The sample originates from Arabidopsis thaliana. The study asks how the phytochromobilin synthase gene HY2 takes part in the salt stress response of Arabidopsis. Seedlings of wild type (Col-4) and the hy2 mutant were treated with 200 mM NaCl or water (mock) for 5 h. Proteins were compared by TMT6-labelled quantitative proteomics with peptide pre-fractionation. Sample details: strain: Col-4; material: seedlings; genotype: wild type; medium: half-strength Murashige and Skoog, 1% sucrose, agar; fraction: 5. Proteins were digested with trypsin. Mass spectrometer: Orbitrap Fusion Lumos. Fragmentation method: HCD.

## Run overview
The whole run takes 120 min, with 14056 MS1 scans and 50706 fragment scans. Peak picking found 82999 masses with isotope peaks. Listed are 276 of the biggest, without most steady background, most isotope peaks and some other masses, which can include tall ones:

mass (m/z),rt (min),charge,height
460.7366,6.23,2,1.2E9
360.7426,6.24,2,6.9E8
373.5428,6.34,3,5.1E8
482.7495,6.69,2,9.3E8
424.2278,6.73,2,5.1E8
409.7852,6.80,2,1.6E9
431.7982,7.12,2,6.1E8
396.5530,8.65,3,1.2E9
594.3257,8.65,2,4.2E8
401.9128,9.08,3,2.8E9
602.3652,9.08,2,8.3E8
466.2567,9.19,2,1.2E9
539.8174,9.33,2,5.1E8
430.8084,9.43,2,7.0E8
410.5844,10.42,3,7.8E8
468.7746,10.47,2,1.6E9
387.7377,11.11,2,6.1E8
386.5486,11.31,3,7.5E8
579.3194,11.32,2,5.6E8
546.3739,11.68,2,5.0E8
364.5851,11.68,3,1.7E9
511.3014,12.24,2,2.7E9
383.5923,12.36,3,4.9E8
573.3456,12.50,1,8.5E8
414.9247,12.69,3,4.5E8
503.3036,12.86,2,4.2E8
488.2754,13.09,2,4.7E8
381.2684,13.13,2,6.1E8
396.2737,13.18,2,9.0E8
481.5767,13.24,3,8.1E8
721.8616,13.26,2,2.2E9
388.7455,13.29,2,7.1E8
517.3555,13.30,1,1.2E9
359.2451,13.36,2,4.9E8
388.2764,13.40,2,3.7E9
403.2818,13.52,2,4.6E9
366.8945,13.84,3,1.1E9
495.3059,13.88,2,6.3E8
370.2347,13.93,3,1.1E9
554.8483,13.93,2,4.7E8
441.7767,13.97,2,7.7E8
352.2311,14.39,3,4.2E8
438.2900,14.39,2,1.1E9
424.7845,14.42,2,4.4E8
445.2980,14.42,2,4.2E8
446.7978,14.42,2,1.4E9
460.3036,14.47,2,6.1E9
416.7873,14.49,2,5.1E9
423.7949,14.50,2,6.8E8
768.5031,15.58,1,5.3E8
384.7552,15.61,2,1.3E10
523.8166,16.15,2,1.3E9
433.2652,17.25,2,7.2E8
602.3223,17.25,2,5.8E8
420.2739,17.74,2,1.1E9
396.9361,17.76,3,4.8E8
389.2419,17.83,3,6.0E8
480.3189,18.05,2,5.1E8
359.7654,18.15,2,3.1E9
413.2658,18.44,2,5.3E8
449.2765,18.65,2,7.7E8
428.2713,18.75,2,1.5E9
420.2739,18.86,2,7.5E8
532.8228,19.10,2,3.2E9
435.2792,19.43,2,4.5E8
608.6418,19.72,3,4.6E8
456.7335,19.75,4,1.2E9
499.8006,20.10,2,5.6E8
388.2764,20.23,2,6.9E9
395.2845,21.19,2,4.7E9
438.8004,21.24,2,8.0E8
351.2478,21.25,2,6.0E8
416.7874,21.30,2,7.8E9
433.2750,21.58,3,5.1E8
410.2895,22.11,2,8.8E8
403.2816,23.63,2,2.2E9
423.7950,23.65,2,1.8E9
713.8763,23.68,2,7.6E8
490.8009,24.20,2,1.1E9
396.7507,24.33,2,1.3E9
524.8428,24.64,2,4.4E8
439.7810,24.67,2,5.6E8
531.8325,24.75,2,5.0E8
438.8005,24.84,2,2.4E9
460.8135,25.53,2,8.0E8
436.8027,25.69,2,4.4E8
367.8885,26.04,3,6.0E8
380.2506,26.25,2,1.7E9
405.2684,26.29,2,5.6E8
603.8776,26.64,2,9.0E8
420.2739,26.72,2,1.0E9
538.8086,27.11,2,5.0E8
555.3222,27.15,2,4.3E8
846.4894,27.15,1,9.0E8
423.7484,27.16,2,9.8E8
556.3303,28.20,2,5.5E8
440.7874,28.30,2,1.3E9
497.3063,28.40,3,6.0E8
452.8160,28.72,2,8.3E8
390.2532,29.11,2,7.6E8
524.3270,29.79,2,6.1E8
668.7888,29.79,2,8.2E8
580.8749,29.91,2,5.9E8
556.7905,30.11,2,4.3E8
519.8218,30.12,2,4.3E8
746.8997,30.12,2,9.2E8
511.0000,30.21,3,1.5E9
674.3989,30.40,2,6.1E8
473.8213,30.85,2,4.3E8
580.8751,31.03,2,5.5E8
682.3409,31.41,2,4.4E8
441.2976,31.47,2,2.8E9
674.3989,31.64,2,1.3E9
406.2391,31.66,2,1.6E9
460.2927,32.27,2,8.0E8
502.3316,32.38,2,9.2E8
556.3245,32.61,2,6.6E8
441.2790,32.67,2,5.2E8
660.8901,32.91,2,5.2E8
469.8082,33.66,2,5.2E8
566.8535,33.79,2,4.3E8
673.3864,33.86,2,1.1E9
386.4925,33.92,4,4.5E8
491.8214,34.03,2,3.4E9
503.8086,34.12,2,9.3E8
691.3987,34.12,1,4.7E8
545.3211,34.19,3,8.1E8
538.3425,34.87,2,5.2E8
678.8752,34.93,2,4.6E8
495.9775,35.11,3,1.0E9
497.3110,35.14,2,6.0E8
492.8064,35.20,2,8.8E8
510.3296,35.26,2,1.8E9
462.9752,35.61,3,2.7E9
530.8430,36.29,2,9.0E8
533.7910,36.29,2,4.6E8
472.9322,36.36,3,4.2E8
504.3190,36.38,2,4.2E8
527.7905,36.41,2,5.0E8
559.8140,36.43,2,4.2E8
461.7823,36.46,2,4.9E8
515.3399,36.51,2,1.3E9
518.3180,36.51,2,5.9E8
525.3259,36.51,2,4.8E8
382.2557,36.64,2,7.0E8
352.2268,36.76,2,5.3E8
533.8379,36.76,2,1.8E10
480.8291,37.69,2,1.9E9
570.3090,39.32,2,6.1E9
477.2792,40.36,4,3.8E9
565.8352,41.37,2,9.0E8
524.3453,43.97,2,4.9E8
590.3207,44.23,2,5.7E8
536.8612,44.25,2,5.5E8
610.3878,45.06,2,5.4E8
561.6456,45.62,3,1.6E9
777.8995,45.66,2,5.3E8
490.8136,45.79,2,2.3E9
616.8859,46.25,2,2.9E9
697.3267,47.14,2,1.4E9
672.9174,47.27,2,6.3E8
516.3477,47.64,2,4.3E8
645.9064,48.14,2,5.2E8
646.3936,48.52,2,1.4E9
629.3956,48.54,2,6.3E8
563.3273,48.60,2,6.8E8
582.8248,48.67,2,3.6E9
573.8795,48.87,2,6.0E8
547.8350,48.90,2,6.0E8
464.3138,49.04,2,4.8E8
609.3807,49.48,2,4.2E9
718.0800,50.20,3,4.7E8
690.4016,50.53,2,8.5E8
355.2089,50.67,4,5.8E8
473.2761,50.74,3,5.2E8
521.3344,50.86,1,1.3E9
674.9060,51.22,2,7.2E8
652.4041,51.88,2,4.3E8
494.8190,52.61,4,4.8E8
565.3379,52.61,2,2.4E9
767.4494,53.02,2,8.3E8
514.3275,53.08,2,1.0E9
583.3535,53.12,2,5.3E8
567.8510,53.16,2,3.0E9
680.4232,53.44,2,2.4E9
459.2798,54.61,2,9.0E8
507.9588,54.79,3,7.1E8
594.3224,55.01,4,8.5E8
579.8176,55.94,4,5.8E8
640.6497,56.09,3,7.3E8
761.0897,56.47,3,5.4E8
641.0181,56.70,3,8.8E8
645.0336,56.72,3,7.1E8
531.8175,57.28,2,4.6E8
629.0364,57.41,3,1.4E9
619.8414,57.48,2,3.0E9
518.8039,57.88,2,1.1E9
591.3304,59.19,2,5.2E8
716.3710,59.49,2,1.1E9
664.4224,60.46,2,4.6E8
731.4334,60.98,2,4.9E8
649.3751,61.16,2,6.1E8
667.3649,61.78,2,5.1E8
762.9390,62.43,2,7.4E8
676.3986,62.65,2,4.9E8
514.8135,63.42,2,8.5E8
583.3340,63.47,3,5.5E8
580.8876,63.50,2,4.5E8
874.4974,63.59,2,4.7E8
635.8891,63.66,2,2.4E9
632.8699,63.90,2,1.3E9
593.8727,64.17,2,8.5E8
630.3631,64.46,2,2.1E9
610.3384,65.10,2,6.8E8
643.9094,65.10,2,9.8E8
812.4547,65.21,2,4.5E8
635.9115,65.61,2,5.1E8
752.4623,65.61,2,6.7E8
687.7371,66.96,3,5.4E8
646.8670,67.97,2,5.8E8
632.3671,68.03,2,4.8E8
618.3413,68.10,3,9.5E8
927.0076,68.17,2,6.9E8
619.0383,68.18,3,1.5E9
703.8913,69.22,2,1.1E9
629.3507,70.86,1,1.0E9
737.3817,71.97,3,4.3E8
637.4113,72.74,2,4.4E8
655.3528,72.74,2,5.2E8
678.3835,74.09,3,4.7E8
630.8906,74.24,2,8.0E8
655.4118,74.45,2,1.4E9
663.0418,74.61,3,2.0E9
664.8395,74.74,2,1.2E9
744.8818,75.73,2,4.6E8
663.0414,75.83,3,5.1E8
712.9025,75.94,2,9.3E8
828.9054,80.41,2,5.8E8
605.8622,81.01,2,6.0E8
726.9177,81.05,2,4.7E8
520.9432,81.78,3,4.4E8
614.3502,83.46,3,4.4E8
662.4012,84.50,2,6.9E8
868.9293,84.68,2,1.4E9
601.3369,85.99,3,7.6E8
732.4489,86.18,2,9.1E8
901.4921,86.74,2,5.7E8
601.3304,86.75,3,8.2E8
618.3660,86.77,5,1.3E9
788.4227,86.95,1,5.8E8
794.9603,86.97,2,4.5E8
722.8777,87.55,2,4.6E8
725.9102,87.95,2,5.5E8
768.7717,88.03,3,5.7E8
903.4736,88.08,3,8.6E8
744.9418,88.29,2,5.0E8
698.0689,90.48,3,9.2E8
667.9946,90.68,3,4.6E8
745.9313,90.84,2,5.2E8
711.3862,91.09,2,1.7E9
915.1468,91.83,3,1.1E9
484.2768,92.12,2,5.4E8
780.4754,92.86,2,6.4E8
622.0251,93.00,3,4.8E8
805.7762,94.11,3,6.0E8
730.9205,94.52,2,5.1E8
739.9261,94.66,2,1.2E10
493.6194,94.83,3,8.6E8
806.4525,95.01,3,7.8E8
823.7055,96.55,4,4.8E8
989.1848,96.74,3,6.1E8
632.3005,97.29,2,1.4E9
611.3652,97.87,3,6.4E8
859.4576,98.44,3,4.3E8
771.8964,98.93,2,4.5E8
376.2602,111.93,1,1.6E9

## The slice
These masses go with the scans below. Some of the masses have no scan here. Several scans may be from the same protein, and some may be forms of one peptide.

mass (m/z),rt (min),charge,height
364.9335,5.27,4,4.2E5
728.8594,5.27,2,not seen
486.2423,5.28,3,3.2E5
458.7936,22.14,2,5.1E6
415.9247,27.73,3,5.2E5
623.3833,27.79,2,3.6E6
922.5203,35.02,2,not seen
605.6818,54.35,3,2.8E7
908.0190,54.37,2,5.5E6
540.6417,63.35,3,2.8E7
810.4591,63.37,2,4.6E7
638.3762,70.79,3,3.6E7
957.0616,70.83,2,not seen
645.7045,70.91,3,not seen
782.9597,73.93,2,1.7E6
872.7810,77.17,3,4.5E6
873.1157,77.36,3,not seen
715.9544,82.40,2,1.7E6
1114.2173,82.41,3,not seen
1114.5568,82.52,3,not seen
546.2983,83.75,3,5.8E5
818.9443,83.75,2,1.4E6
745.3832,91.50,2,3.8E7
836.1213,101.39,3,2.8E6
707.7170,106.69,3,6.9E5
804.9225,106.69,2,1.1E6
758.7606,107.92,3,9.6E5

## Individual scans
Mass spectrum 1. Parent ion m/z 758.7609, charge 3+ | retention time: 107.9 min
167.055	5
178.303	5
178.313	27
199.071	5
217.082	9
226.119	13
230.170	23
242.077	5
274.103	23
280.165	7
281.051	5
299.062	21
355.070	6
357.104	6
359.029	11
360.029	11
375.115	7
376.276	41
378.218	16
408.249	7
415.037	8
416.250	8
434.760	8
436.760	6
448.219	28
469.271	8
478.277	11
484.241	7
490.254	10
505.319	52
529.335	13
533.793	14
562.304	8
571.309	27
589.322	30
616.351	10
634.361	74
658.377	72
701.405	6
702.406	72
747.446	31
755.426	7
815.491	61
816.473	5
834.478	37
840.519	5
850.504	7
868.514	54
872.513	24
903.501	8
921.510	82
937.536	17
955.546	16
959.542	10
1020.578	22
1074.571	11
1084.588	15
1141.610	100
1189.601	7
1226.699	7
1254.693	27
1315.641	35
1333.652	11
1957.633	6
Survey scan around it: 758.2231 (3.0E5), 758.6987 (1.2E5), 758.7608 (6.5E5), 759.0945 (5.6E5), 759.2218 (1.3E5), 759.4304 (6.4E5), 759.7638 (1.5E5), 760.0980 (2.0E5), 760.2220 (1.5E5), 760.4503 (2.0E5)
Sequences that fit:
1. [TMT6plex]-WIEPLSEGLVSSLEEK[TMT6plex], 99%
Protein: UDP-glycosyltransferase 76C2 (UGT76C2, Q9FIA0)
Peak annotations: 199.071 int(SE-H2O) | 217.082 int(SE) | 230.170 whole tag | 274.103 int(SEG) | 376.276 y1 | 416.250 b1 | 484.241 int(PLSEG) | 505.319 y2 | 529.335 b2 | 616.351 y3-H2O | 634.361 y3 | 658.377 b3 | 747.446 y4 | 755.426 b4 | 816.473 y5-H2O | 834.478 y5 | 840.519 a5 | 850.504 b5-H2O | 868.514 b5 | 903.501 y6-H2O | 921.510 y6 | 937.536 b6-H2O | 955.546 b6 | 1020.578 y7 | 1084.588 b7 | 1141.610 b8 | 1226.699 a9 | 1254.693 b9

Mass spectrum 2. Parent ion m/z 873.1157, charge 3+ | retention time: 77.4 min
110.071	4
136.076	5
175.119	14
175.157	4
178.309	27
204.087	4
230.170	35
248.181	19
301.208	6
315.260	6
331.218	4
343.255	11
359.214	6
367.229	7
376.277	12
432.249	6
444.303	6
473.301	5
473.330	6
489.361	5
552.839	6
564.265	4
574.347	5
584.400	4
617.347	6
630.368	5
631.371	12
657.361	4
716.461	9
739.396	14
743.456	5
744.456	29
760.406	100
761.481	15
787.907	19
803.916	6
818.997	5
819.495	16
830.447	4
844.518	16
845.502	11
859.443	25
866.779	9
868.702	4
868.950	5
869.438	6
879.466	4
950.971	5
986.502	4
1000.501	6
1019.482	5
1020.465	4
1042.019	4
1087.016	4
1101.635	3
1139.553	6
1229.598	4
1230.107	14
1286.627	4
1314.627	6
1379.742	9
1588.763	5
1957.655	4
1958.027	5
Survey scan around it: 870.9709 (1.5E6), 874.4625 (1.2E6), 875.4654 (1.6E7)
Sequences that fit:
1. [TMT6plex]-TISTK[TMT6plex]DEEDEMYVLSAGNR at M+1, 99%
Protein: Tubulin-folding cofactor E (TFCE, Q8GRL7)
Peak annotations: 136.076 Imm-Y | 175.119 y1 | 230.170 whole tag | 331.218 b1 | 444.303 b2 | 552.839 b6^2 | 617.347 y6 | 739.396 b9^2 | 803.916 b10^2 | 866.779 precursor-H2O^3 | 869.438 b11^2 | 879.466 y8 | 950.971 b12^2 | 1000.501 b13^2 | 1087.016 y17^2 | 1139.553 y10

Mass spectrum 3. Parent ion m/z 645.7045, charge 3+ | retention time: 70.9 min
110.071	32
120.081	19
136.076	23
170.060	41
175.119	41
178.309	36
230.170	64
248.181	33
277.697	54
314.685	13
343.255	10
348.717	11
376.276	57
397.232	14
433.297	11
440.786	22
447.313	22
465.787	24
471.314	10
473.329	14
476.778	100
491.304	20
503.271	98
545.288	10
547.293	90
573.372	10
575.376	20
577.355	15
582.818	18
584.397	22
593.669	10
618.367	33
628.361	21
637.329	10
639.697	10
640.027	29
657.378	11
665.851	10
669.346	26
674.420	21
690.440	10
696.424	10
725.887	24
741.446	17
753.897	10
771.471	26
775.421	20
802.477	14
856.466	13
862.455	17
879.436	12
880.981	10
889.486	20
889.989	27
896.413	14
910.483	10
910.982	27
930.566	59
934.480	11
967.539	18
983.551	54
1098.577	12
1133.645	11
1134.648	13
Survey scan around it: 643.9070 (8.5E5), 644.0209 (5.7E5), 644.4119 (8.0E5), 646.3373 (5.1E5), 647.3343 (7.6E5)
Sequences that fit:
1. [TMT6plex]-K[TMT6plex]VEDPDLLEQIR, carrying a sodium ion in place of a proton (+21.982 Da) at an undetermined site, 25%
Protein: ACT domain-containing protein ACR12 (ACR12, Q9LZ23), if the peptide is right
Peak annotations: 175.119 y1 | 230.170 whole tag | 476.778 b4^2 | 582.818 b6^2 | 639.697 precursor-H2O^3 | 640.027 precursor-NH3^3 | 771.471 y6 | 880.981 b11^2 | 983.551 y8 | 1098.577 y9

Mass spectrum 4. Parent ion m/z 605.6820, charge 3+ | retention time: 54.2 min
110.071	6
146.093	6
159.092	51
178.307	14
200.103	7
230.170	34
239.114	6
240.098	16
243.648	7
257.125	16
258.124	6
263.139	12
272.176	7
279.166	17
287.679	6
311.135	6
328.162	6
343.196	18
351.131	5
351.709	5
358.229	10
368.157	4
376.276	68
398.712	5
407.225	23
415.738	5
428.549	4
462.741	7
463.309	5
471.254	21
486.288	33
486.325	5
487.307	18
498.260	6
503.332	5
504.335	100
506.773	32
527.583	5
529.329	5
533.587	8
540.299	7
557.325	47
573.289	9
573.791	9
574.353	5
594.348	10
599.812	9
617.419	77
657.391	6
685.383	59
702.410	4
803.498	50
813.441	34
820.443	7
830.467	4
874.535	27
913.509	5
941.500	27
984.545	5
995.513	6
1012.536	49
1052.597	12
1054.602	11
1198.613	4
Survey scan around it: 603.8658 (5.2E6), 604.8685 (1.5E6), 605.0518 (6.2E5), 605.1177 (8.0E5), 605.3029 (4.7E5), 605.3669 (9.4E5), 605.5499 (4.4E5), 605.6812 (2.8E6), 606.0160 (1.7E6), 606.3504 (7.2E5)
Sequences that fit:
1. [TMT6plex]-QQAQQQAWLQK[TMT6plex], 99%
Protein: Eukaryotic translation initiation factor 3 subunit H (TIF3H1, Q9C5Z2)
Peak annotations: 159.092 Imm-W | 200.103 int(QA) | 230.170 whole tag | 257.125 int(QQ) | 258.124 int(AW) | 328.162 int(QAQ) | 358.229 b1 | 376.276 y1 | 486.288 b2 | 486.325 y2-H2O | 487.307 y2-NH3 | 504.335 y2 | 529.329 a3 | 540.299 b3-NH3 | 557.325 b3 | 617.419 y3 | 657.391 a4 | 685.383 b4 | 803.498 y4 | 813.441 b5 | 874.535 y5 | 913.509 a6 | 941.500 b6 | 984.545 a7 | 995.513 b7-NH3 | 1012.536 b7 | 1198.613 b8

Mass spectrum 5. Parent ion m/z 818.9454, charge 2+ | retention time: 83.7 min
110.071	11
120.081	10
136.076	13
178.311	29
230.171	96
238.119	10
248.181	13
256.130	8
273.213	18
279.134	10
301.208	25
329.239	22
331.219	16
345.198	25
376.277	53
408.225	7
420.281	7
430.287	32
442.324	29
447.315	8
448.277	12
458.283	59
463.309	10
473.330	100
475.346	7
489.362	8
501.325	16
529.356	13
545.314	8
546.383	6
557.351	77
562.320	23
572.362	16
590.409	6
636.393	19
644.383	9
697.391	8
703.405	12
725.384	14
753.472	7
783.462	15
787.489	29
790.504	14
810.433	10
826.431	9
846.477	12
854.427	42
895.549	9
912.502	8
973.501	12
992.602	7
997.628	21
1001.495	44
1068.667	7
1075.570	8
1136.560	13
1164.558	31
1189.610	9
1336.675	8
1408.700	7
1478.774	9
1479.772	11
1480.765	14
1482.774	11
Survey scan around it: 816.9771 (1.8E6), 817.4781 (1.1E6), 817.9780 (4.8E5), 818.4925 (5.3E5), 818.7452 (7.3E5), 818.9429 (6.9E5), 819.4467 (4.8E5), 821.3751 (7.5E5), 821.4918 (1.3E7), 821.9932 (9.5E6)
Sequences that fit:
1. [TMT6plex]-AFNYEFYPK[TMT6plex], 99%
Protein: hypothetical protein (AT9943_LOCUS1239, A0A7G2DUQ5)
Peak annotations: 120.081 Imm-F | 136.076 Imm-Y | 230.171 whole tag | 273.213 a1 | 301.208 b1 | 376.277 y1 | 420.281 a2 | 448.277 b2 | 473.330 y2 | 562.320 b3 | 636.393 y3 | 697.391 a4 | 725.384 b4 | 783.462 y4 | 810.433 precursor-NH3^2 | 826.431 a5 | 854.427 b5 | 912.502 y5 | 973.501 a6 | 1001.495 b6 | 1075.570 y6 | 1136.560 a7 | 1164.558 b7 | 1189.610 y7 | 1336.675 y8
Probably mixed in: [TMT6plex]-DISVTTPFAVK[TMT6plex]/2 at m/z 818.49, with 458.283 b2 | 475.346 y2 | 545.314 b3 | 546.383 y3 | 644.383 b4 | 790.504 y5 | 846.477 b6 | 992.602 y7

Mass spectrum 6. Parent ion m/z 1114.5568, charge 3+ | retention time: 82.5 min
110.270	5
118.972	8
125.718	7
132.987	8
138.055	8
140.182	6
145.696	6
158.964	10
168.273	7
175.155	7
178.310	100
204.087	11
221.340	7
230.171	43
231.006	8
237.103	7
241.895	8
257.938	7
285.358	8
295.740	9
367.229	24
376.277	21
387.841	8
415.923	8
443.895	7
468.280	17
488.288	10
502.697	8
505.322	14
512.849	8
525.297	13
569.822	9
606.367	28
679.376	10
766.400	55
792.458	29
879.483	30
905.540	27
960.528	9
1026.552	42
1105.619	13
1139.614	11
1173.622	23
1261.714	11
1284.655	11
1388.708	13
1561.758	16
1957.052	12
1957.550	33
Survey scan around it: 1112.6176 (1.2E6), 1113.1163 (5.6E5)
Sequences that fit:
1. [TMT6plex]-HTGPGILSM[Oxidation]ANSGPNTNGSQFFIC[Carbamidomethyl]TEK[TMT6plex] at M+2, 60%
2. [TMT6plex]-HTGPGILSM[Oxidation]ANSGPNTN[Deamidated]GSQFFIC[Carbamidomethyl]TEK[TMT6plex] at M+1, 25%
3. [TMT6plex]-HTGPGILSM[Oxidation]ANSGPN[Deamidated]TNGSQFFIC[Carbamidomethyl]TEK[TMT6plex] at M+1, 10%
4. [TMT6plex]-HTGPGILSM[Oxidation]AN[Deamidated]SGPNTNGSQFFIC[Carbamidomethyl]TEK[TMT6plex] at M+1, 5%
Deamidation and a 13C precursor both add about 1 Da.
Protein: Peptidyl-prolyl cis-trans isomerase CYP19-3 (CYP19-3, Q38867)
Peak annotations under the best match: 230.171 whole tag | 367.229 b1 | 376.277 y1 | 468.280 b2 | 488.288 y2-NH3 | 505.322 y2 | 525.297 b3 | 606.367 y3 | 679.376 b5 | 766.400 y4 | 792.458 b6 | 879.483 y5 | 905.540 b7 | 1026.552 y6 | 1139.614 b9 | 1173.622 y7 | 1284.655 y8-NH3 | 1388.708 y9

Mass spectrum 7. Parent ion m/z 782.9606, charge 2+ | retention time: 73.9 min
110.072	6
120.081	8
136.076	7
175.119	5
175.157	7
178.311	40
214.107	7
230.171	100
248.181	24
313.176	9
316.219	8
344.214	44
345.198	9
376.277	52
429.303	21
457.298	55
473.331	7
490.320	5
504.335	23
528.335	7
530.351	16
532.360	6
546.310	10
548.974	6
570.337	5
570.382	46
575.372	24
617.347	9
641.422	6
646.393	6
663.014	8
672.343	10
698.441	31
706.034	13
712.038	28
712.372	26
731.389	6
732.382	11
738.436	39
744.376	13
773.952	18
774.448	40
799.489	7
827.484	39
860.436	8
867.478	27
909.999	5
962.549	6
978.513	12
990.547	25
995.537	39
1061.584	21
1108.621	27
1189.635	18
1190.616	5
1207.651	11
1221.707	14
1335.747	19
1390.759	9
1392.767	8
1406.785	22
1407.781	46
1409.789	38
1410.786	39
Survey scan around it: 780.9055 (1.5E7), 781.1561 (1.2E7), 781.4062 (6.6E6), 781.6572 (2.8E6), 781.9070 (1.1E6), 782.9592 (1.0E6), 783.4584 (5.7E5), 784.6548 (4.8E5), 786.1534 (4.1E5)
Sequences that fit:
1. [TMT6plex]-NLLQEYAQK[TMT6plex], 99%
Protein: Double-stranded RNA-binding protein 1 (DRB1, O04492)
Peak annotations: 136.076 Imm-Y | 230.171 whole tag | 316.219 a1 | 344.214 b1 | 376.277 y1 | 429.303 a2 | 457.298 b2 | 504.335 y2 | 570.382 b3 | 575.372 y3 | 698.441 b4 | 738.436 y4 | 773.952 precursor-H2O^2 | 774.448 precursor-NH3^2 | 799.489 a5 | 827.484 b5 | 867.478 y5 | 962.549 a6 | 978.513 y6-NH3 | 990.547 b6 | 995.537 y6 | 1061.584 b7 | 1108.621 y7 | 1189.635 b8 | 1221.707 y8

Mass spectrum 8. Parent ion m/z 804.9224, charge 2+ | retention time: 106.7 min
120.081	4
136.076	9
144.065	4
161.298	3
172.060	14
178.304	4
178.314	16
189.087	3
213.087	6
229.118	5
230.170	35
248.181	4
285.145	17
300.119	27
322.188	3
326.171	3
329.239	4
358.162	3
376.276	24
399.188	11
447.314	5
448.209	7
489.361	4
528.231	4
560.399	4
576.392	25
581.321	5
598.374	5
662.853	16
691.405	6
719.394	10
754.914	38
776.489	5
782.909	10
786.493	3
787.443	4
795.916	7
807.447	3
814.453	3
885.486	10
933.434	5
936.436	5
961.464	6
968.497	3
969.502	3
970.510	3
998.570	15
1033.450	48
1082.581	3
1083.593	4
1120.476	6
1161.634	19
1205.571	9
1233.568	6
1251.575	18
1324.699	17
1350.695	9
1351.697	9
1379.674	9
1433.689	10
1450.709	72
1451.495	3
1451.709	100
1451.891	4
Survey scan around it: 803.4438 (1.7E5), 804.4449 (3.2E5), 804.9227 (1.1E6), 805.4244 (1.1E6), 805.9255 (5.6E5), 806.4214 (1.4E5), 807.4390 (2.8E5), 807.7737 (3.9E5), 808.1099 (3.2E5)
Sequences that fit: no confident match

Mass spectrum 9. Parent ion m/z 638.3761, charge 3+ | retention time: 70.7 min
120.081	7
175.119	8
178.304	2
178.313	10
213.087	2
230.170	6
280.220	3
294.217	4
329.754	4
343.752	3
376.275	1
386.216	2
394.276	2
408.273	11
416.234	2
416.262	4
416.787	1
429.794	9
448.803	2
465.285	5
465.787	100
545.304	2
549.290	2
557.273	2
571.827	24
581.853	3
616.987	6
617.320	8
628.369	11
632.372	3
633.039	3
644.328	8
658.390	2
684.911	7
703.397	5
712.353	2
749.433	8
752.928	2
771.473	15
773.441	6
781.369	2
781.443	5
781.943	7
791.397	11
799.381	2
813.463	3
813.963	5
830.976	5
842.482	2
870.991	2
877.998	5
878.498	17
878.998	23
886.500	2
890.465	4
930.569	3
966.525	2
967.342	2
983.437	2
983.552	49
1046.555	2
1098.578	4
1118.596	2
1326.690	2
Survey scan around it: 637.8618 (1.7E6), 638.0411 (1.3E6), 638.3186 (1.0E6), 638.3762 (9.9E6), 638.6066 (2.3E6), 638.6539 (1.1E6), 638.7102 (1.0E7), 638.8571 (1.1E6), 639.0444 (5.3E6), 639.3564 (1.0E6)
Sequences that fit:
1. [TMT6plex]-K[TMT6plex]VEDPDLLEQIR, 99%
Protein: ACT domain-containing protein ACR12 (ACR12, Q9LZ23)
Peak annotations: 175.119 y1 | 213.087 int(DP) | 230.170 whole tag | 294.217 b1^2 | 343.752 b2^2 | 408.273 b3^2 | 416.262 y3 | 465.787 b4^2 | 545.304 y4 | 571.827 b6^2 | 628.369 b7^2 | 632.372 precursor-H2O^3 | 658.390 y5 | 684.911 b8^2 | 749.433 b9^2 | 771.473 y6 | 813.463 b10^2 | 813.963 b10^2 iso1 | 886.500 y7 | 930.569 b4 | 966.525 y8-NH3 | 983.552 y8 | 1098.578 y9 | 1326.690 y11

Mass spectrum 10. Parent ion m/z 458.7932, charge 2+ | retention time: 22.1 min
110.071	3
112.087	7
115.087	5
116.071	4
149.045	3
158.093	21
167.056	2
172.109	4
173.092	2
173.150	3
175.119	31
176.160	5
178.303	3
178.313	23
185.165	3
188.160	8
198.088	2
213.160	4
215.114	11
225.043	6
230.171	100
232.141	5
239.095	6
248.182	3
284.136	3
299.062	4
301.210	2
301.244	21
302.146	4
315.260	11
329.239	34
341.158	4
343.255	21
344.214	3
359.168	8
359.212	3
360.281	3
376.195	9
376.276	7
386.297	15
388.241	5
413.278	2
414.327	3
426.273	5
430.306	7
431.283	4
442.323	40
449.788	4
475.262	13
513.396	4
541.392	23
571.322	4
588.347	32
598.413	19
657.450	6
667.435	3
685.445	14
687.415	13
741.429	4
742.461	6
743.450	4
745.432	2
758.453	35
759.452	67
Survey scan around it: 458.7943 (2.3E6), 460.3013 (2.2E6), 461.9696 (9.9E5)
Sequences that fit:
1. [TMT6plex]-VLVGSGR, 99%
Protein: UPF0548 protein At2g17695 (At2g17695, Q8GXB1)
Peak annotations: 112.087 Imm-R-NH3 | 158.093 y1-NH3 | 175.119 y1 | 185.165 int(LV-CO) | 213.160 int(LV) | 215.114 y2-NH3 | 230.171 whole tag | 232.141 y2 | 301.244 a1 | 302.146 y3-NH3 | 329.239 b1 | 359.168 y4-NH3 | 376.195 y4 | 414.327 a2 | 442.323 b2 | 449.788 precursor-H2O^2 | 475.262 y5 | 513.396 a3 | 541.392 b3 | 571.322 y6-NH3 | 588.347 y6 | 598.413 b4 | 657.450 a5 | 667.435 b5-H2O | 685.445 b5 | 742.461 b6

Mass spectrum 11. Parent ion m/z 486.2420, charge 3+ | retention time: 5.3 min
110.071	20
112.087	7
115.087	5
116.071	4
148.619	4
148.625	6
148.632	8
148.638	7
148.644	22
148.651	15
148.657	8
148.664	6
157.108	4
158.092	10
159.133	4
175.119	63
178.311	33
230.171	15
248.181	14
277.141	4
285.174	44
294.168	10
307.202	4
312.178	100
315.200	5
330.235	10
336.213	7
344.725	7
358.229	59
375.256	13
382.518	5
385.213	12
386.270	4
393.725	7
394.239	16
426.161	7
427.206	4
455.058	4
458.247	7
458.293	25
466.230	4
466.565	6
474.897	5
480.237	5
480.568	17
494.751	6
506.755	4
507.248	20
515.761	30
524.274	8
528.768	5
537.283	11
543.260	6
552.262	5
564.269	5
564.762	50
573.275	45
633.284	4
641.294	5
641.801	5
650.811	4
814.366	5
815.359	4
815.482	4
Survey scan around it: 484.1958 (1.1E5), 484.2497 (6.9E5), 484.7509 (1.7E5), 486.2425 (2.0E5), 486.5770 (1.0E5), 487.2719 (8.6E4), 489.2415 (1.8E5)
Sequences that fit:
1. [TMT6plex]-RERDEDDHR, 99%
Protein: Peptidyl-prolyl cis-trans isomerase CYP59 (CYP59, Q6Q151)
Peak annotations: 110.071 Imm-H | 112.087 Imm-R-NH3 | 157.108 y1-H2O | 158.092 y1-NH3 | 175.119 y1 | 230.171 whole tag | 294.168 y2-H2O | 312.178 y2 | 336.213 b3^2 | 385.213 b4-NH3^2 | 386.270 b1 | 393.725 b4^2 | 427.206 y3 | 458.247 b5^2 | 480.237 precursor-H2O^3 | 480.568 precursor-NH3^3 | 506.755 b6-H2O^2 | 507.248 b6-NH3^2 | 515.761 b6^2 | 564.269 b7-H2O^2 | 564.762 b7-NH3^2 | 573.275 b7^2 | 641.801 b8^2

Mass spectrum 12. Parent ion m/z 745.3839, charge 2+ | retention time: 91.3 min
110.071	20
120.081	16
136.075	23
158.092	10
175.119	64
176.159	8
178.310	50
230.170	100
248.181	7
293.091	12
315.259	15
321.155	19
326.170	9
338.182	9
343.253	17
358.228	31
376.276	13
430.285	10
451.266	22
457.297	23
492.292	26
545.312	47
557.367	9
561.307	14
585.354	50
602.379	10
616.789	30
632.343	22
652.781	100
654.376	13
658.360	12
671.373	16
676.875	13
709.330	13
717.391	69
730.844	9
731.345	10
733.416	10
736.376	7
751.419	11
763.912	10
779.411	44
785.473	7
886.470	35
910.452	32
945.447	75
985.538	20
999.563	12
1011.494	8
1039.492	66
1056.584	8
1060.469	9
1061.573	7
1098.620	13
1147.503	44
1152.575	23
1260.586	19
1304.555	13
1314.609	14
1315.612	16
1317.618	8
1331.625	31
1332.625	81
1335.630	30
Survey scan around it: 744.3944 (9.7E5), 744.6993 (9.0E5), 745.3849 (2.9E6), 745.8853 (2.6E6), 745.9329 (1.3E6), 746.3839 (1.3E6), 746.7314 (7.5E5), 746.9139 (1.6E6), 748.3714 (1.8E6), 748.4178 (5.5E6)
Sequences that fit:
1. [TMT6plex]-LSDSFMELYR, 99%
Protein: Eukaryotic translation initiation factor 3 subunit H (TIF3H1, Q9C5Z2)
Peak annotations: 120.081 Imm-F | 136.075 Imm-Y | 158.092 y1-NH3 | 175.119 y1 | 230.170 whole tag | 315.259 a1 | 321.155 y2-NH3 | 338.182 y2 | 343.253 b1 | 430.285 b2 | 451.266 y3 | 545.312 b3 | 632.343 b4 | 736.376 precursor-H2O^2 | 751.419 a5 | 779.411 b5 | 910.452 b6 | 945.447 y7 | 1011.494 a7 | 1039.492 b7 | 1060.469 y8 | 1147.503 y9 | 1152.575 b8
Probably mixed in: [TMT6plex]-SIGGIQVDGLFR/2 at m/z 745.93, with 492.292 y4 | 785.473 b6 | 999.563 b8 | 1056.584 b9 | 1061.573 y10

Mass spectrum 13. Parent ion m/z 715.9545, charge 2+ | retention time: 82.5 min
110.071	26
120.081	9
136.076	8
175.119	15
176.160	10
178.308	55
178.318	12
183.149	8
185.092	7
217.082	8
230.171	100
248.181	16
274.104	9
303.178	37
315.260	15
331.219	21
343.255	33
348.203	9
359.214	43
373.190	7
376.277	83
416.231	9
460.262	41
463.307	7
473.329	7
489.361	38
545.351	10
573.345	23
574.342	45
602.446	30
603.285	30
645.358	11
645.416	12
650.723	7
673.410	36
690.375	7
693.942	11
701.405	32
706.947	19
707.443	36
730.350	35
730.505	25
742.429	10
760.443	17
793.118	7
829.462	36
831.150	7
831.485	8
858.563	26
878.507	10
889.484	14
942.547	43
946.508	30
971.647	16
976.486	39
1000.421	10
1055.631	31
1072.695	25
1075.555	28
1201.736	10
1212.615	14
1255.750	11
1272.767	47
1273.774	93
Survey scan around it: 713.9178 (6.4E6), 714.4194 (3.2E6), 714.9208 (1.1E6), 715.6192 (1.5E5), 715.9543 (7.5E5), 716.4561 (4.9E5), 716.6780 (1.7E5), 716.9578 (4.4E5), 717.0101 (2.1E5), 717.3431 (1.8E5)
Sequences that fit:
1. [TMT6plex]-ETIQQLLK[TMT6plex], 99%
Protein: Nuclear pore complex protein NUP205 (NUP205, F4KBW6)
Peak annotations: 230.171 whole tag | 331.219 a1 | 359.214 b1 | 376.277 y1 | 460.262 b2 | 489.361 y2 | 545.351 a3 | 573.345 b3 | 602.446 y3 | 701.405 b4 | 706.947 precursor-H2O^2 | 707.443 precursor-NH3^2 | 730.505 y4 | 829.462 b5 | 858.563 y5 | 942.547 b6 | 971.647 y6 | 1055.631 b7 | 1072.695 y7
Probably mixed in: [TMT6plex]-ISSGVSEGMTTGTPIHVFVPNTDQR/4 at m/z 715.62, with 175.119 y1 | 303.178 y2 | 574.342 b4 | 673.410 b5 | 730.350 y6 | 760.443 b6 | 889.484 b7 | 946.508 b8 | 976.486 y8 | 1075.555 y9 | 1212.615 y10

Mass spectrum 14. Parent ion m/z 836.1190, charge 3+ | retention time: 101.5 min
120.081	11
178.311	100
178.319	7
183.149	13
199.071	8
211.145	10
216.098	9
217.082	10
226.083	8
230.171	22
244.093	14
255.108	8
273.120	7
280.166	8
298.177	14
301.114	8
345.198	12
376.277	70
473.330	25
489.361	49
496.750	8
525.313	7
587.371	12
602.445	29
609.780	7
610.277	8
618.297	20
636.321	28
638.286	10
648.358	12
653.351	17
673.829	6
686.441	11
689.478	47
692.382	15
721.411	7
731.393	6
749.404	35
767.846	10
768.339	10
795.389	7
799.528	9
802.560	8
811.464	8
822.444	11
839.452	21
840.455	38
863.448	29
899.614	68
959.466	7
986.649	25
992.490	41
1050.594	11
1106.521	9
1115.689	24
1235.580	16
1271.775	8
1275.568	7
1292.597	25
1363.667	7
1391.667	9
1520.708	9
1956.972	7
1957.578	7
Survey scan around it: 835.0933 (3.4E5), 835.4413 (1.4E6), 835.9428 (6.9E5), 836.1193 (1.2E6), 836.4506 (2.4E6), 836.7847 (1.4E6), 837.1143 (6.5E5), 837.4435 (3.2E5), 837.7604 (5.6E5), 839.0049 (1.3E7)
Sequences that fit:
1. [TMT6plex]-DFGSLNENEGVESPLSLLK[TMT6plex], 99%
Protein: Beta-1,4-xylosyltransferase IRX14 (IRX14, Q8L707)
Peak annotations: 120.081 Imm-F | 183.149 int(PL-CO) | 199.071 int(ES-H2O) | 211.145 int(PL) | 216.098 int(NE-CO) | 217.082 int(ES) | 226.083 int(NE-H2O) | 230.171 whole tag | 244.093 int(NE) | 280.166 int(SPL-H2O) | 298.177 int(SPL) | 301.114 int(NEG) | 345.198 b1 | 376.277 y1 | 489.361 y2 | 602.445 y3 | 636.321 b4 | 689.478 y4 | 721.411 a5 | 731.393 b5-H2O | 749.404 b5 | 802.560 y5 | 863.448 b6 | 899.614 y6 | 986.649 y7 | 992.490 b7 | 1115.689 y8 | 1235.580 b9 | 1271.775 y10 | 1275.568 b10-NH3 | 1292.597 b10 | 1363.667 a11 | 1391.667 b11 | 1520.708 b12

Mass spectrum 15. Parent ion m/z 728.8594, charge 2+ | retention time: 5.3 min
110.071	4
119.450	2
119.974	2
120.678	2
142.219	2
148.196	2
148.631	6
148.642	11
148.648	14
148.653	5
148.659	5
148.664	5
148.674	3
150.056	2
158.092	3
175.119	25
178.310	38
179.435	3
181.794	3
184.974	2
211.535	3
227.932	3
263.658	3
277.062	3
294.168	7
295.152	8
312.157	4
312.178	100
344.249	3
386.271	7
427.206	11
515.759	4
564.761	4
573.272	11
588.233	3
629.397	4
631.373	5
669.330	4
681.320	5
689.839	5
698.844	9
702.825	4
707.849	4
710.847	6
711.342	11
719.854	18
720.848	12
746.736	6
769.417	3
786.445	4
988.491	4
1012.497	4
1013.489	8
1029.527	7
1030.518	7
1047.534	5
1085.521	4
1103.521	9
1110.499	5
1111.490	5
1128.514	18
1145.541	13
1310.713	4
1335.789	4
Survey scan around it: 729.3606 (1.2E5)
The same neutral mass as scan 11, at another charge and at about the same time. Shared peaks include that scan's b1, b6^2, b7^2, y1, y2 and y3.
Sequences that fit:
1. [TMT6plex]-RERDEDDHR, 95%
Protein: Peptidyl-prolyl cis-trans isomerase CYP59 (CYP59, Q6Q151)
Peak annotations: 110.071 Imm-H | 158.092 y1-NH3 | 175.119 y1 | 294.168 y2-H2O | 295.152 y2-NH3 | 312.178 y2 | 386.271 b1 | 427.206 y3 | 515.759 b6^2 | 564.761 b7-NH3^2 | 573.272 b7^2 | 719.854 precursor-H2O^2 | 769.417 b4-NH3 | 786.445 b4 | 1012.497 b6-H2O | 1013.489 b6-NH3 | 1030.518 b6 | 1128.514 b7-NH3 | 1145.541 b7

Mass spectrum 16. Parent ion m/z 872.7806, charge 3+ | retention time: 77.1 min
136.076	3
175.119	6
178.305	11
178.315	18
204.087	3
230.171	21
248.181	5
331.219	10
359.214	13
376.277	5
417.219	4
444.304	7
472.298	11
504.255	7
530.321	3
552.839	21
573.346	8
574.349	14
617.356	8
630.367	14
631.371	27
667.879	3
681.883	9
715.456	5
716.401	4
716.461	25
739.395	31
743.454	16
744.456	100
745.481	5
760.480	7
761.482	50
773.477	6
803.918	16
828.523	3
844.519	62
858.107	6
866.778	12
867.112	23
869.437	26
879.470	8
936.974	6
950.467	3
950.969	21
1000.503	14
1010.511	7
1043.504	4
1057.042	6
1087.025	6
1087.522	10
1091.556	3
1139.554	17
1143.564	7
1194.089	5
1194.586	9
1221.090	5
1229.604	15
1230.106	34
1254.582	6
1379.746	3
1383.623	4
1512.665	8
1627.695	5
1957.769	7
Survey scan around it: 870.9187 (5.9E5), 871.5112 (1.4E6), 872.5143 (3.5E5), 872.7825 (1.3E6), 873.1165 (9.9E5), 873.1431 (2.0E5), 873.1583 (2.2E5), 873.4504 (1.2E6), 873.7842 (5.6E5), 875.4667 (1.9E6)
Sequences that fit:
1. [TMT6plex]-TISTK[TMT6plex]DEEDEMYVLSAGNR, 99%
Protein: Tubulin-folding cofactor E (TFCE, Q8GRL7)
Peak annotations: 136.076 Imm-Y | 175.119 y1 | 230.171 whole tag | 331.219 b1 | 417.219 y4 | 444.304 b2 | 504.255 y5 | 552.839 b6^2 | 617.356 b7^2 | 681.883 b8^2 | 716.401 y7 | 739.395 b9^2 | 803.918 b10^2 | 866.778 precursor-H2O^3 | 867.112 precursor-NH3^3 | 869.437 b11^2 | 879.470 y8 | 950.969 b12^2 | 1000.503 b13^2 | 1010.511 y9 | 1043.504 y16^2 | 1057.042 b14^2 | 1087.025 y17^2 | 1087.522 y17^2 iso1 | 1091.556 b15-H2O^2 | 1139.554 y10 | 1143.564 y18^2 | 1254.582 y11 | 1383.623 y12 | 1512.665 y13 | 1627.695 y14

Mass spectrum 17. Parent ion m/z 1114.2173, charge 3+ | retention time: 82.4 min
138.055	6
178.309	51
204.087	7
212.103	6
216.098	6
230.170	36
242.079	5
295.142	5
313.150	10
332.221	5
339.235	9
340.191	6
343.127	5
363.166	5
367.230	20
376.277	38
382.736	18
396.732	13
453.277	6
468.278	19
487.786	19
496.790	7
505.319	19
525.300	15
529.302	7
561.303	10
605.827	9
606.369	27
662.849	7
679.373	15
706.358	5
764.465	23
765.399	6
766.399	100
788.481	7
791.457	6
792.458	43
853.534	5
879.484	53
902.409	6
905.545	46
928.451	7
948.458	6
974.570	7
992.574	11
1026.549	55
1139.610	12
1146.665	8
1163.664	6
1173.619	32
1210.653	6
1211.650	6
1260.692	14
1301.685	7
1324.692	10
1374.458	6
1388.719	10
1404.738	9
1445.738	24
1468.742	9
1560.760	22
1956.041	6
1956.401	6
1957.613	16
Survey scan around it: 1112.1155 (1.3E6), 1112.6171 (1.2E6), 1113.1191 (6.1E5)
Sequences that fit:
1. [TMT6plex]-HTGPGILSM[Oxidation]ANSGPNTN[Deamidated]GSQFFIC[Carbamidomethyl]TEK[TMT6plex], 90%
Protein: Peptidyl-prolyl cis-trans isomerase CYP19-3 (CYP19-3, Q38867)
Peak annotations: 212.103 int(PN) | 216.098 int(NT) | 230.170 whole tag | 295.142 int(PNT-H2O) | 313.150 int(PNT) | 339.235 a1 | 340.191 b5^2 | 363.166 int(SQF) | 367.230 b1 | 376.277 y1 | 396.732 b6^2 | 453.277 b7^2 | 468.278 b2 | 487.786 b8-H2O^2 | 496.790 b8^2 | 505.319 y2 | 525.300 b3 | 561.303 b9-H2O^2 | 605.827 b10^2 | 606.369 y3 | 662.849 b11^2 | 679.373 b5 | 764.465 a6 | 766.399 y4 | 792.458 b6 | 879.484 y5 | 905.545 b7 | 928.451 y14-NH3^2 | 948.458 b17^2 | 974.570 b8-H2O | 992.574 b8 | 1026.549 y6 | 1139.610 b9 | 1173.619 y7 | 1210.653 b10 | 1211.650 b10 iso1 | 1260.692 b11-CH4SO | 1301.685 y8 | 1324.692 b11 | 1388.719 y9 | 1404.738 b13-CH4SO | 1445.738 y10 | 1468.742 b13 | 1560.760 y11

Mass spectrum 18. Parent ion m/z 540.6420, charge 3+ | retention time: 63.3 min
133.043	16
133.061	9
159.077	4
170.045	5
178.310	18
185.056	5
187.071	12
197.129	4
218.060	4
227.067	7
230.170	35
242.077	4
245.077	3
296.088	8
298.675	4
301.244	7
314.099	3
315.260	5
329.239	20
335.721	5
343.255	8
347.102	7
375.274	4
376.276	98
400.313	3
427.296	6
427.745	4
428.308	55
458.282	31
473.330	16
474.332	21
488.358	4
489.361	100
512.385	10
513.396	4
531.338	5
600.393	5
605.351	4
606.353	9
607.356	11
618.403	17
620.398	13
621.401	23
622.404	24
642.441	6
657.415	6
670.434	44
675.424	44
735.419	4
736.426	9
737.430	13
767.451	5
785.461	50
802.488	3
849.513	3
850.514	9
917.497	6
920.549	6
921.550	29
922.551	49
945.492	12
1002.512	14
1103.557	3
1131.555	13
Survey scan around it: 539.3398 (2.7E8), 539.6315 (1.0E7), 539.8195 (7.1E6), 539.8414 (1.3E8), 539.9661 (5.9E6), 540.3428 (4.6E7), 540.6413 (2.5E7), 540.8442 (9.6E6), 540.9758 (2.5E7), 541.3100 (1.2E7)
Sequences that fit:
1. [TMT6plex]-VVIEDC[Carbamidomethyl]GELK[TMT6plex], 99%
Protein: Peptidyl-prolyl cis-trans isomerase CYP19-3 (CYP19-3, Q38867)
Peak annotations: 133.043 Imm-C(cam) | 159.077 int(GE-CO) | 187.071 int(GE) | 218.060 int(C[Carbamidomethyl]G) | 227.067 int(ED-H2O) | 230.170 whole tag | 245.077 int(ED) | 301.244 a1 | 329.239 b1 | 347.102 int(C[Carbamidomethyl]GE) | 376.276 y1 | 400.313 a2 | 428.308 b2 | 489.361 y2 | 513.396 a3 | 600.393 y3-H2O | 618.403 y3 | 642.441 a4 | 657.415 y4-H2O | 670.434 b4 | 675.424 y4 | 767.451 b5-H2O | 785.461 b5 | 917.497 a6 | 945.492 b6 | 1002.512 b7 | 1103.557 a8 | 1131.555 b8

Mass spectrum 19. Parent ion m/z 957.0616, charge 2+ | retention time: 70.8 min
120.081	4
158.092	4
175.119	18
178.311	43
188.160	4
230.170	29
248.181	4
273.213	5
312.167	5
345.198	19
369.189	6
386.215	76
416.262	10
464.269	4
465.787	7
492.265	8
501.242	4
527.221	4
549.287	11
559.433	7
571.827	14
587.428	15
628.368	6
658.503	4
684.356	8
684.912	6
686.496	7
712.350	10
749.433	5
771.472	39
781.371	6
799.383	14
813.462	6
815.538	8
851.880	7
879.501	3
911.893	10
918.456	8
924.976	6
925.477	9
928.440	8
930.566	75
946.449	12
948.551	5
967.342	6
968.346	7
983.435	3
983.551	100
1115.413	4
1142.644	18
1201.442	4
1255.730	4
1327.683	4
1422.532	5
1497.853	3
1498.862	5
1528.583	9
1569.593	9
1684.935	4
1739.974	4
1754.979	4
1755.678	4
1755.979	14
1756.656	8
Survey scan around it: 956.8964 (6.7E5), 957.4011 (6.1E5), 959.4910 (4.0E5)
Same neutral mass as scan 9, in a different charge state and at about the same time. The peaks in common include scan 9's b7^2, b8^2, b9^2, b10^2, y1, y3, y6 and y8.
Sequences that fit:
1. [TMT6plex]-K[TMT6plex]VEDPDLLEQIR, 99%
Protein: ACT domain-containing protein ACR12 (ACR12, Q9LZ23)
Peak annotations: 158.092 y1-NH3 | 175.119 y1 | 230.170 whole tag | 416.262 y3 | 559.433 a1 | 571.827 b6^2 | 587.428 b1 | 628.368 b7^2 | 658.503 a2 | 684.912 b8^2 | 686.496 b2 | 749.433 b9^2 | 771.472 y6 | 813.462 b10^2 | 815.538 b3 | 930.566 b4 | 948.551 precursor-NH3^2 | 983.551 y8 | 1142.644 b6 | 1255.730 b7 | 1497.853 b9 | 1498.862 b9 iso1

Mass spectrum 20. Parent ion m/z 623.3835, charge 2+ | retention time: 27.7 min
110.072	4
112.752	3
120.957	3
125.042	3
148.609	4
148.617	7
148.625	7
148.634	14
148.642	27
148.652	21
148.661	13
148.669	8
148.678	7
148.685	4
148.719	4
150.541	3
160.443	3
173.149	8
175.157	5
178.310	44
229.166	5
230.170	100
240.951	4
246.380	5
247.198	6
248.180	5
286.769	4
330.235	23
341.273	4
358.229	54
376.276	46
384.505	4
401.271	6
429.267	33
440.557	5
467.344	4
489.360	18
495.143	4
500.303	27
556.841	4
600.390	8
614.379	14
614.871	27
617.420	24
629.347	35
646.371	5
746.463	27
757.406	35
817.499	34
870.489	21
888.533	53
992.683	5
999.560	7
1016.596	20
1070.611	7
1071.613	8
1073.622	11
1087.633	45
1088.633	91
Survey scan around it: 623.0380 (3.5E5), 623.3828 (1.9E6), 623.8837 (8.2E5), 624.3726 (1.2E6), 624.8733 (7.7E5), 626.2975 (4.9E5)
Sequences that fit:
1. [TMT6plex]-QAAEQLK[TMT6plex], 99%
Protein: Outer envelope protein 61 (OEP61, B7ZWR6)
Peak annotations: 230.170 whole tag | 330.235 a1 | 358.229 b1 | 376.276 y1 | 401.271 a2 | 429.267 b2 | 489.360 y2 | 500.303 b3 | 600.390 y3-NH3 | 614.379 precursor-H2O^2 | 614.871 precursor-NH3^2 | 617.420 y3 | 629.347 b4 | 746.463 y4 | 757.406 b5 | 817.499 y5 | 870.489 b6 | 888.533 y6

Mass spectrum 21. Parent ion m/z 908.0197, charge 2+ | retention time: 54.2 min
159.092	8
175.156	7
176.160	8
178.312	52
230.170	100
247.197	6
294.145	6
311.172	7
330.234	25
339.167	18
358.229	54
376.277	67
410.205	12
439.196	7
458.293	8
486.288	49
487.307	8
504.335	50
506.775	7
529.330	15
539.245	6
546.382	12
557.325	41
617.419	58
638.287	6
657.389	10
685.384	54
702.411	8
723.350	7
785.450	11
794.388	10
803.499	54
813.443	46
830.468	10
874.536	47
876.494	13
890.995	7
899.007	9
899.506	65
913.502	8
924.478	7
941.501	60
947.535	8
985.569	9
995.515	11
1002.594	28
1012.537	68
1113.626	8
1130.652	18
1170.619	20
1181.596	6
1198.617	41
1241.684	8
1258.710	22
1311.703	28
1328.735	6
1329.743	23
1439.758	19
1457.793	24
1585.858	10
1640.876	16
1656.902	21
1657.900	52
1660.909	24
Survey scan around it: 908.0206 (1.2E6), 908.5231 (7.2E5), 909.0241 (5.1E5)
Same neutral mass as scan 4, at another charge and at about the same time. Recurring here: that scan's b6, b7, b8, y1, y2, y3, y4 and y5.
Sequences that fit:
1. [TMT6plex]-QQAQQQAWLQK[TMT6plex], 99%
Protein: Eukaryotic translation initiation factor 3 subunit H (TIF3H1, Q9C5Z2)
Peak annotations: 159.092 Imm-W | 230.170 whole tag | 330.234 a1 | 358.229 b1 | 376.277 y1 | 458.293 a2 | 486.288 b2 | 487.307 y2-NH3 | 504.335 y2 | 529.330 a3 | 557.325 b3 | 617.419 y3 | 657.389 a4 | 685.384 b4 | 785.450 a5 | 803.499 y4 | 813.443 b5 | 874.536 y5 | 899.007 precursor-H2O^2 | 899.506 precursor-NH3^2 | 913.502 a6 | 924.478 b6-NH3 | 941.501 b6 | 985.569 y6-NH3 | 995.515 b7-NH3 | 1002.594 y6 | 1012.537 b7 | 1113.626 y7-NH3 | 1130.652 y7 | 1170.619 a8 | 1181.596 b8-NH3 | 1198.617 b8 | 1241.684 y8-NH3 | 1258.710 y8 | 1311.703 b9 | 1329.743 y9 | 1439.758 b10

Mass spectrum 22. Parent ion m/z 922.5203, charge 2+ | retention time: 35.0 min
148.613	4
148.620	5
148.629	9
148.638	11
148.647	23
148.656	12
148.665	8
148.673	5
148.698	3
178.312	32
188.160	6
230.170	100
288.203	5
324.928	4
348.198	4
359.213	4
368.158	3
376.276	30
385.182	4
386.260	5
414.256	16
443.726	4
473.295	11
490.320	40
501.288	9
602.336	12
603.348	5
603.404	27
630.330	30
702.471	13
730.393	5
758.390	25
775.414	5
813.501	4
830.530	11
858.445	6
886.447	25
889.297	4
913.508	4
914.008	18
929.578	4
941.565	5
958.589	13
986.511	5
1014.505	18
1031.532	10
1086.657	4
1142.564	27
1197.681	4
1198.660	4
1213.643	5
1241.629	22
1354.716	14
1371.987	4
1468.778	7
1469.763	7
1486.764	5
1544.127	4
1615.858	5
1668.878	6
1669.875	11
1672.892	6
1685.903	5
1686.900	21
Sequences that fit:
1. [TMT6plex]-PSSEQQQQVINK[TMT6plex], 99%
Protein: UPF0548 protein At2g17695 (At2g17695, Q8GXB1)
Peak annotations: 230.170 whole tag | 376.276 y1 | 385.182 int(QQQ) | 386.260 a2 | 414.256 b2 | 473.295 a3 | 490.320 y2 | 501.288 b3 | 602.336 a4 | 603.404 y3 | 630.330 b4 | 702.471 y4 | 730.393 a5 | 758.390 b5 | 813.501 y5-NH3 | 830.530 y5 | 886.447 b6 | 913.508 precursor-H2O^2 | 914.008 precursor-NH3^2 | 941.565 y6-NH3 | 958.589 y6 | 986.511 a7 | 1014.505 b7 | 1086.657 y7 | 1142.564 b8 | 1197.681 y8-NH3 | 1213.643 a9 | 1241.629 b9 | 1354.716 b10

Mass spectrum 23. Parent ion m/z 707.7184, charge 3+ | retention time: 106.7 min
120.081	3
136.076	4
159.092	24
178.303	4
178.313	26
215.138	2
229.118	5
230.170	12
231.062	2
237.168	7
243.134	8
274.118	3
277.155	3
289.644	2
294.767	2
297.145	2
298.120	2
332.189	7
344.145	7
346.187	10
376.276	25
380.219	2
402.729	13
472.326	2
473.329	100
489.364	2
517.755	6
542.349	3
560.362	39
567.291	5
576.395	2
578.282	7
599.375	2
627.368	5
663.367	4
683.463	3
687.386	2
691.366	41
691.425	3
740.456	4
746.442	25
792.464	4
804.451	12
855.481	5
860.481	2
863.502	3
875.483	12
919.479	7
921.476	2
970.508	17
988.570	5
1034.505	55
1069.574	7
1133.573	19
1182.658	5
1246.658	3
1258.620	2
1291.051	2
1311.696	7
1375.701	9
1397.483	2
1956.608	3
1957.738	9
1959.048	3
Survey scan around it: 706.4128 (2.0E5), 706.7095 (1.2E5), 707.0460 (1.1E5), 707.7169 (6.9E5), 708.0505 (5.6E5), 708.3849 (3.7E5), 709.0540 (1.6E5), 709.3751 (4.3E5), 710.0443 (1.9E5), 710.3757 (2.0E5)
Sequences that fit:
1. [TMT6plex]-M[Oxidation]SNIIDDVLEWSPK[TMT6plex], 99%
Protein: Translocation protein SEC62 (At3g20920, A0A654F964)
Peak annotations: 159.092 Imm-W | 215.138 int(LE-CO) | 229.118 int(ID) | 230.170 whole tag | 231.062 int(DD) | 237.168 y2^2 | 243.134 int(LE) | 274.118 int(WS) | 344.145 int(IDD) | 376.276 y1 | 473.329 y2 | 542.349 y3-H2O | 560.362 y3 | 578.282 b3 | 627.368 b4-CH4SO | 663.367 a4 | 691.366 b4 | 740.456 b5-CH4SO | 746.442 y4 | 804.451 b5 | 855.481 b6-CH4SO | 875.483 y5 | 919.479 b6 | 970.508 b7-CH4SO | 988.570 y6 | 1034.505 b7 | 1069.574 b8-CH4SO | 1133.573 b8 | 1182.658 b9-CH4SO | 1246.658 b9 | 1311.696 b10-CH4SO | 1375.701 b10

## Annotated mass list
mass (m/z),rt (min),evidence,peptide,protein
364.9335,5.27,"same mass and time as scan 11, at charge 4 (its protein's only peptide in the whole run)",[TMT6plex]-RERDEDDHR,CYP59 (rests on one peptide)
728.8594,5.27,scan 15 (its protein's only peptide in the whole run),[TMT6plex]-RERDEDDHR,CYP59 (rests on one peptide)
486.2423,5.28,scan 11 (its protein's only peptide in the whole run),[TMT6plex]-RERDEDDHR,CYP59 (rests on one peptide)
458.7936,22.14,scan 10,[TMT6plex]-VLVGSGR,At2g17695
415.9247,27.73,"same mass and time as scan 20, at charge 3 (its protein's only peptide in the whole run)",[TMT6plex]-QAAEQLK[TMT6plex],OEP61 (rests on one peptide)
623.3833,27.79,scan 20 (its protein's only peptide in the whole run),[TMT6plex]-QAAEQLK[TMT6plex],OEP61 (rests on one peptide)
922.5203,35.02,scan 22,[TMT6plex]-PSSEQQQQVINK[TMT6plex],At2g17695
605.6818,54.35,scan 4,[TMT6plex]-QQAQQQAWLQK[TMT6plex],TIF3H1
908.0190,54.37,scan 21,[TMT6plex]-QQAQQQAWLQK[TMT6plex],TIF3H1
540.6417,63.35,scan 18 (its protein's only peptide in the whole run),[TMT6plex]-VVIEDC[Carbamidomethyl]GELK[TMT6plex],CYP19-3 (rests on one peptide)
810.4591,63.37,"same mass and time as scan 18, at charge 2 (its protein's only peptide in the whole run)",[TMT6plex]-VVIEDC[Carbamidomethyl]GELK[TMT6plex],CYP19-3 (rests on one peptide)
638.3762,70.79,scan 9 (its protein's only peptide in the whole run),[TMT6plex]-K[TMT6plex]VEDPDLLEQIR,ACR12 (rests on one peptide)
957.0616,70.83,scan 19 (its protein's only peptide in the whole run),[TMT6plex]-K[TMT6plex]VEDPDLLEQIR,ACR12 (rests on one peptide)
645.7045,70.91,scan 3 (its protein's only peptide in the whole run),"[TMT6plex]-K[TMT6plex]VEDPDLLEQIR plus a sodium ion in place of a proton (+21.982 Da), site not determined (only a guess)","ACR12, if the peptide is right (rests on one peptide)"
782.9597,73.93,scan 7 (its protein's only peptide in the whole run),[TMT6plex]-NLLQEYAQK[TMT6plex],DRB1 (rests on one peptide)
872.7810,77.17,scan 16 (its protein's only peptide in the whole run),[TMT6plex]-TISTK[TMT6plex]DEEDEMYVLSAGNR,TFCE (rests on one peptide)
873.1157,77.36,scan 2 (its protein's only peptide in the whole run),[TMT6plex]-TISTK[TMT6plex]DEEDEMYVLSAGNR at M+1,TFCE (rests on one peptide)
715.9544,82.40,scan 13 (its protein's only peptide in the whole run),[TMT6plex]-ETIQQLLK[TMT6plex],NUP205 (rests on one peptide)
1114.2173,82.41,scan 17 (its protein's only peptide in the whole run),[TMT6plex]-HTGPGILSM[Oxidation]ANSGPNTN[Deamidated]GSQFFIC[Carbamidomethyl]TEK[TMT6plex],CYP19-3 (rests on one peptide)
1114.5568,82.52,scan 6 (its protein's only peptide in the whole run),[TMT6plex]-HTGPGILSM[Oxidation]ANSGPNTNGSQFFIC[Carbamidomethyl]TEK[TMT6plex] at M+2 (uncertain),CYP19-3 (rests on one peptide)
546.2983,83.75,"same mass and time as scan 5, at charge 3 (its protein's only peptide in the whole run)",[TMT6plex]-AFNYEFYPK[TMT6plex],hypothetical protein (A0A7G2DUQ5) (rests on one peptide)
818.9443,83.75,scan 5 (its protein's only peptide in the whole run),[TMT6plex]-AFNYEFYPK[TMT6plex],hypothetical protein (A0A7G2DUQ5) (rests on one peptide)
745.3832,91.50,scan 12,[TMT6plex]-LSDSFMELYR,TIF3H1
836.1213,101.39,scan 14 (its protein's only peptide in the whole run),[TMT6plex]-DFGSLNENEGVESPLSLLK[TMT6plex],IRX14 (rests on one peptide)
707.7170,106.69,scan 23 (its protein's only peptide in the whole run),[TMT6plex]-M[Oxidation]SNIIDDVLEWSPK[TMT6plex],Translocation protein SEC62 (A0A654F964) (rests on one peptide)
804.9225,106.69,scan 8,unknown,-
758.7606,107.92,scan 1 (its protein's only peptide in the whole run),[TMT6plex]-WIEPLSEGLVSSLEEK[TMT6plex],UGT76C2 (rests on one peptide)

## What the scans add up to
- Scans 4, 12 and 21: 2 peptides of Eukaryotic translation initiation factor 3 subunit H (TIF3H1, Q9C5Z2). These scans cover residues 154-163 and 256-266 of its 337 residues.
- Scans 6, 17 and 18: 2 peptides of Peptidyl-prolyl cis-trans isomerase CYP19-3 (CYP19-3, Q38867). These scans cover residues 99-125 and 163-172 of its 176 residues.
- Scans 10 and 22: 2 peptides of UPF0548 protein At2g17695 (At2g17695, Q8GXB1). These scans cover residues 9-20 and 59-65 of its 205 residues.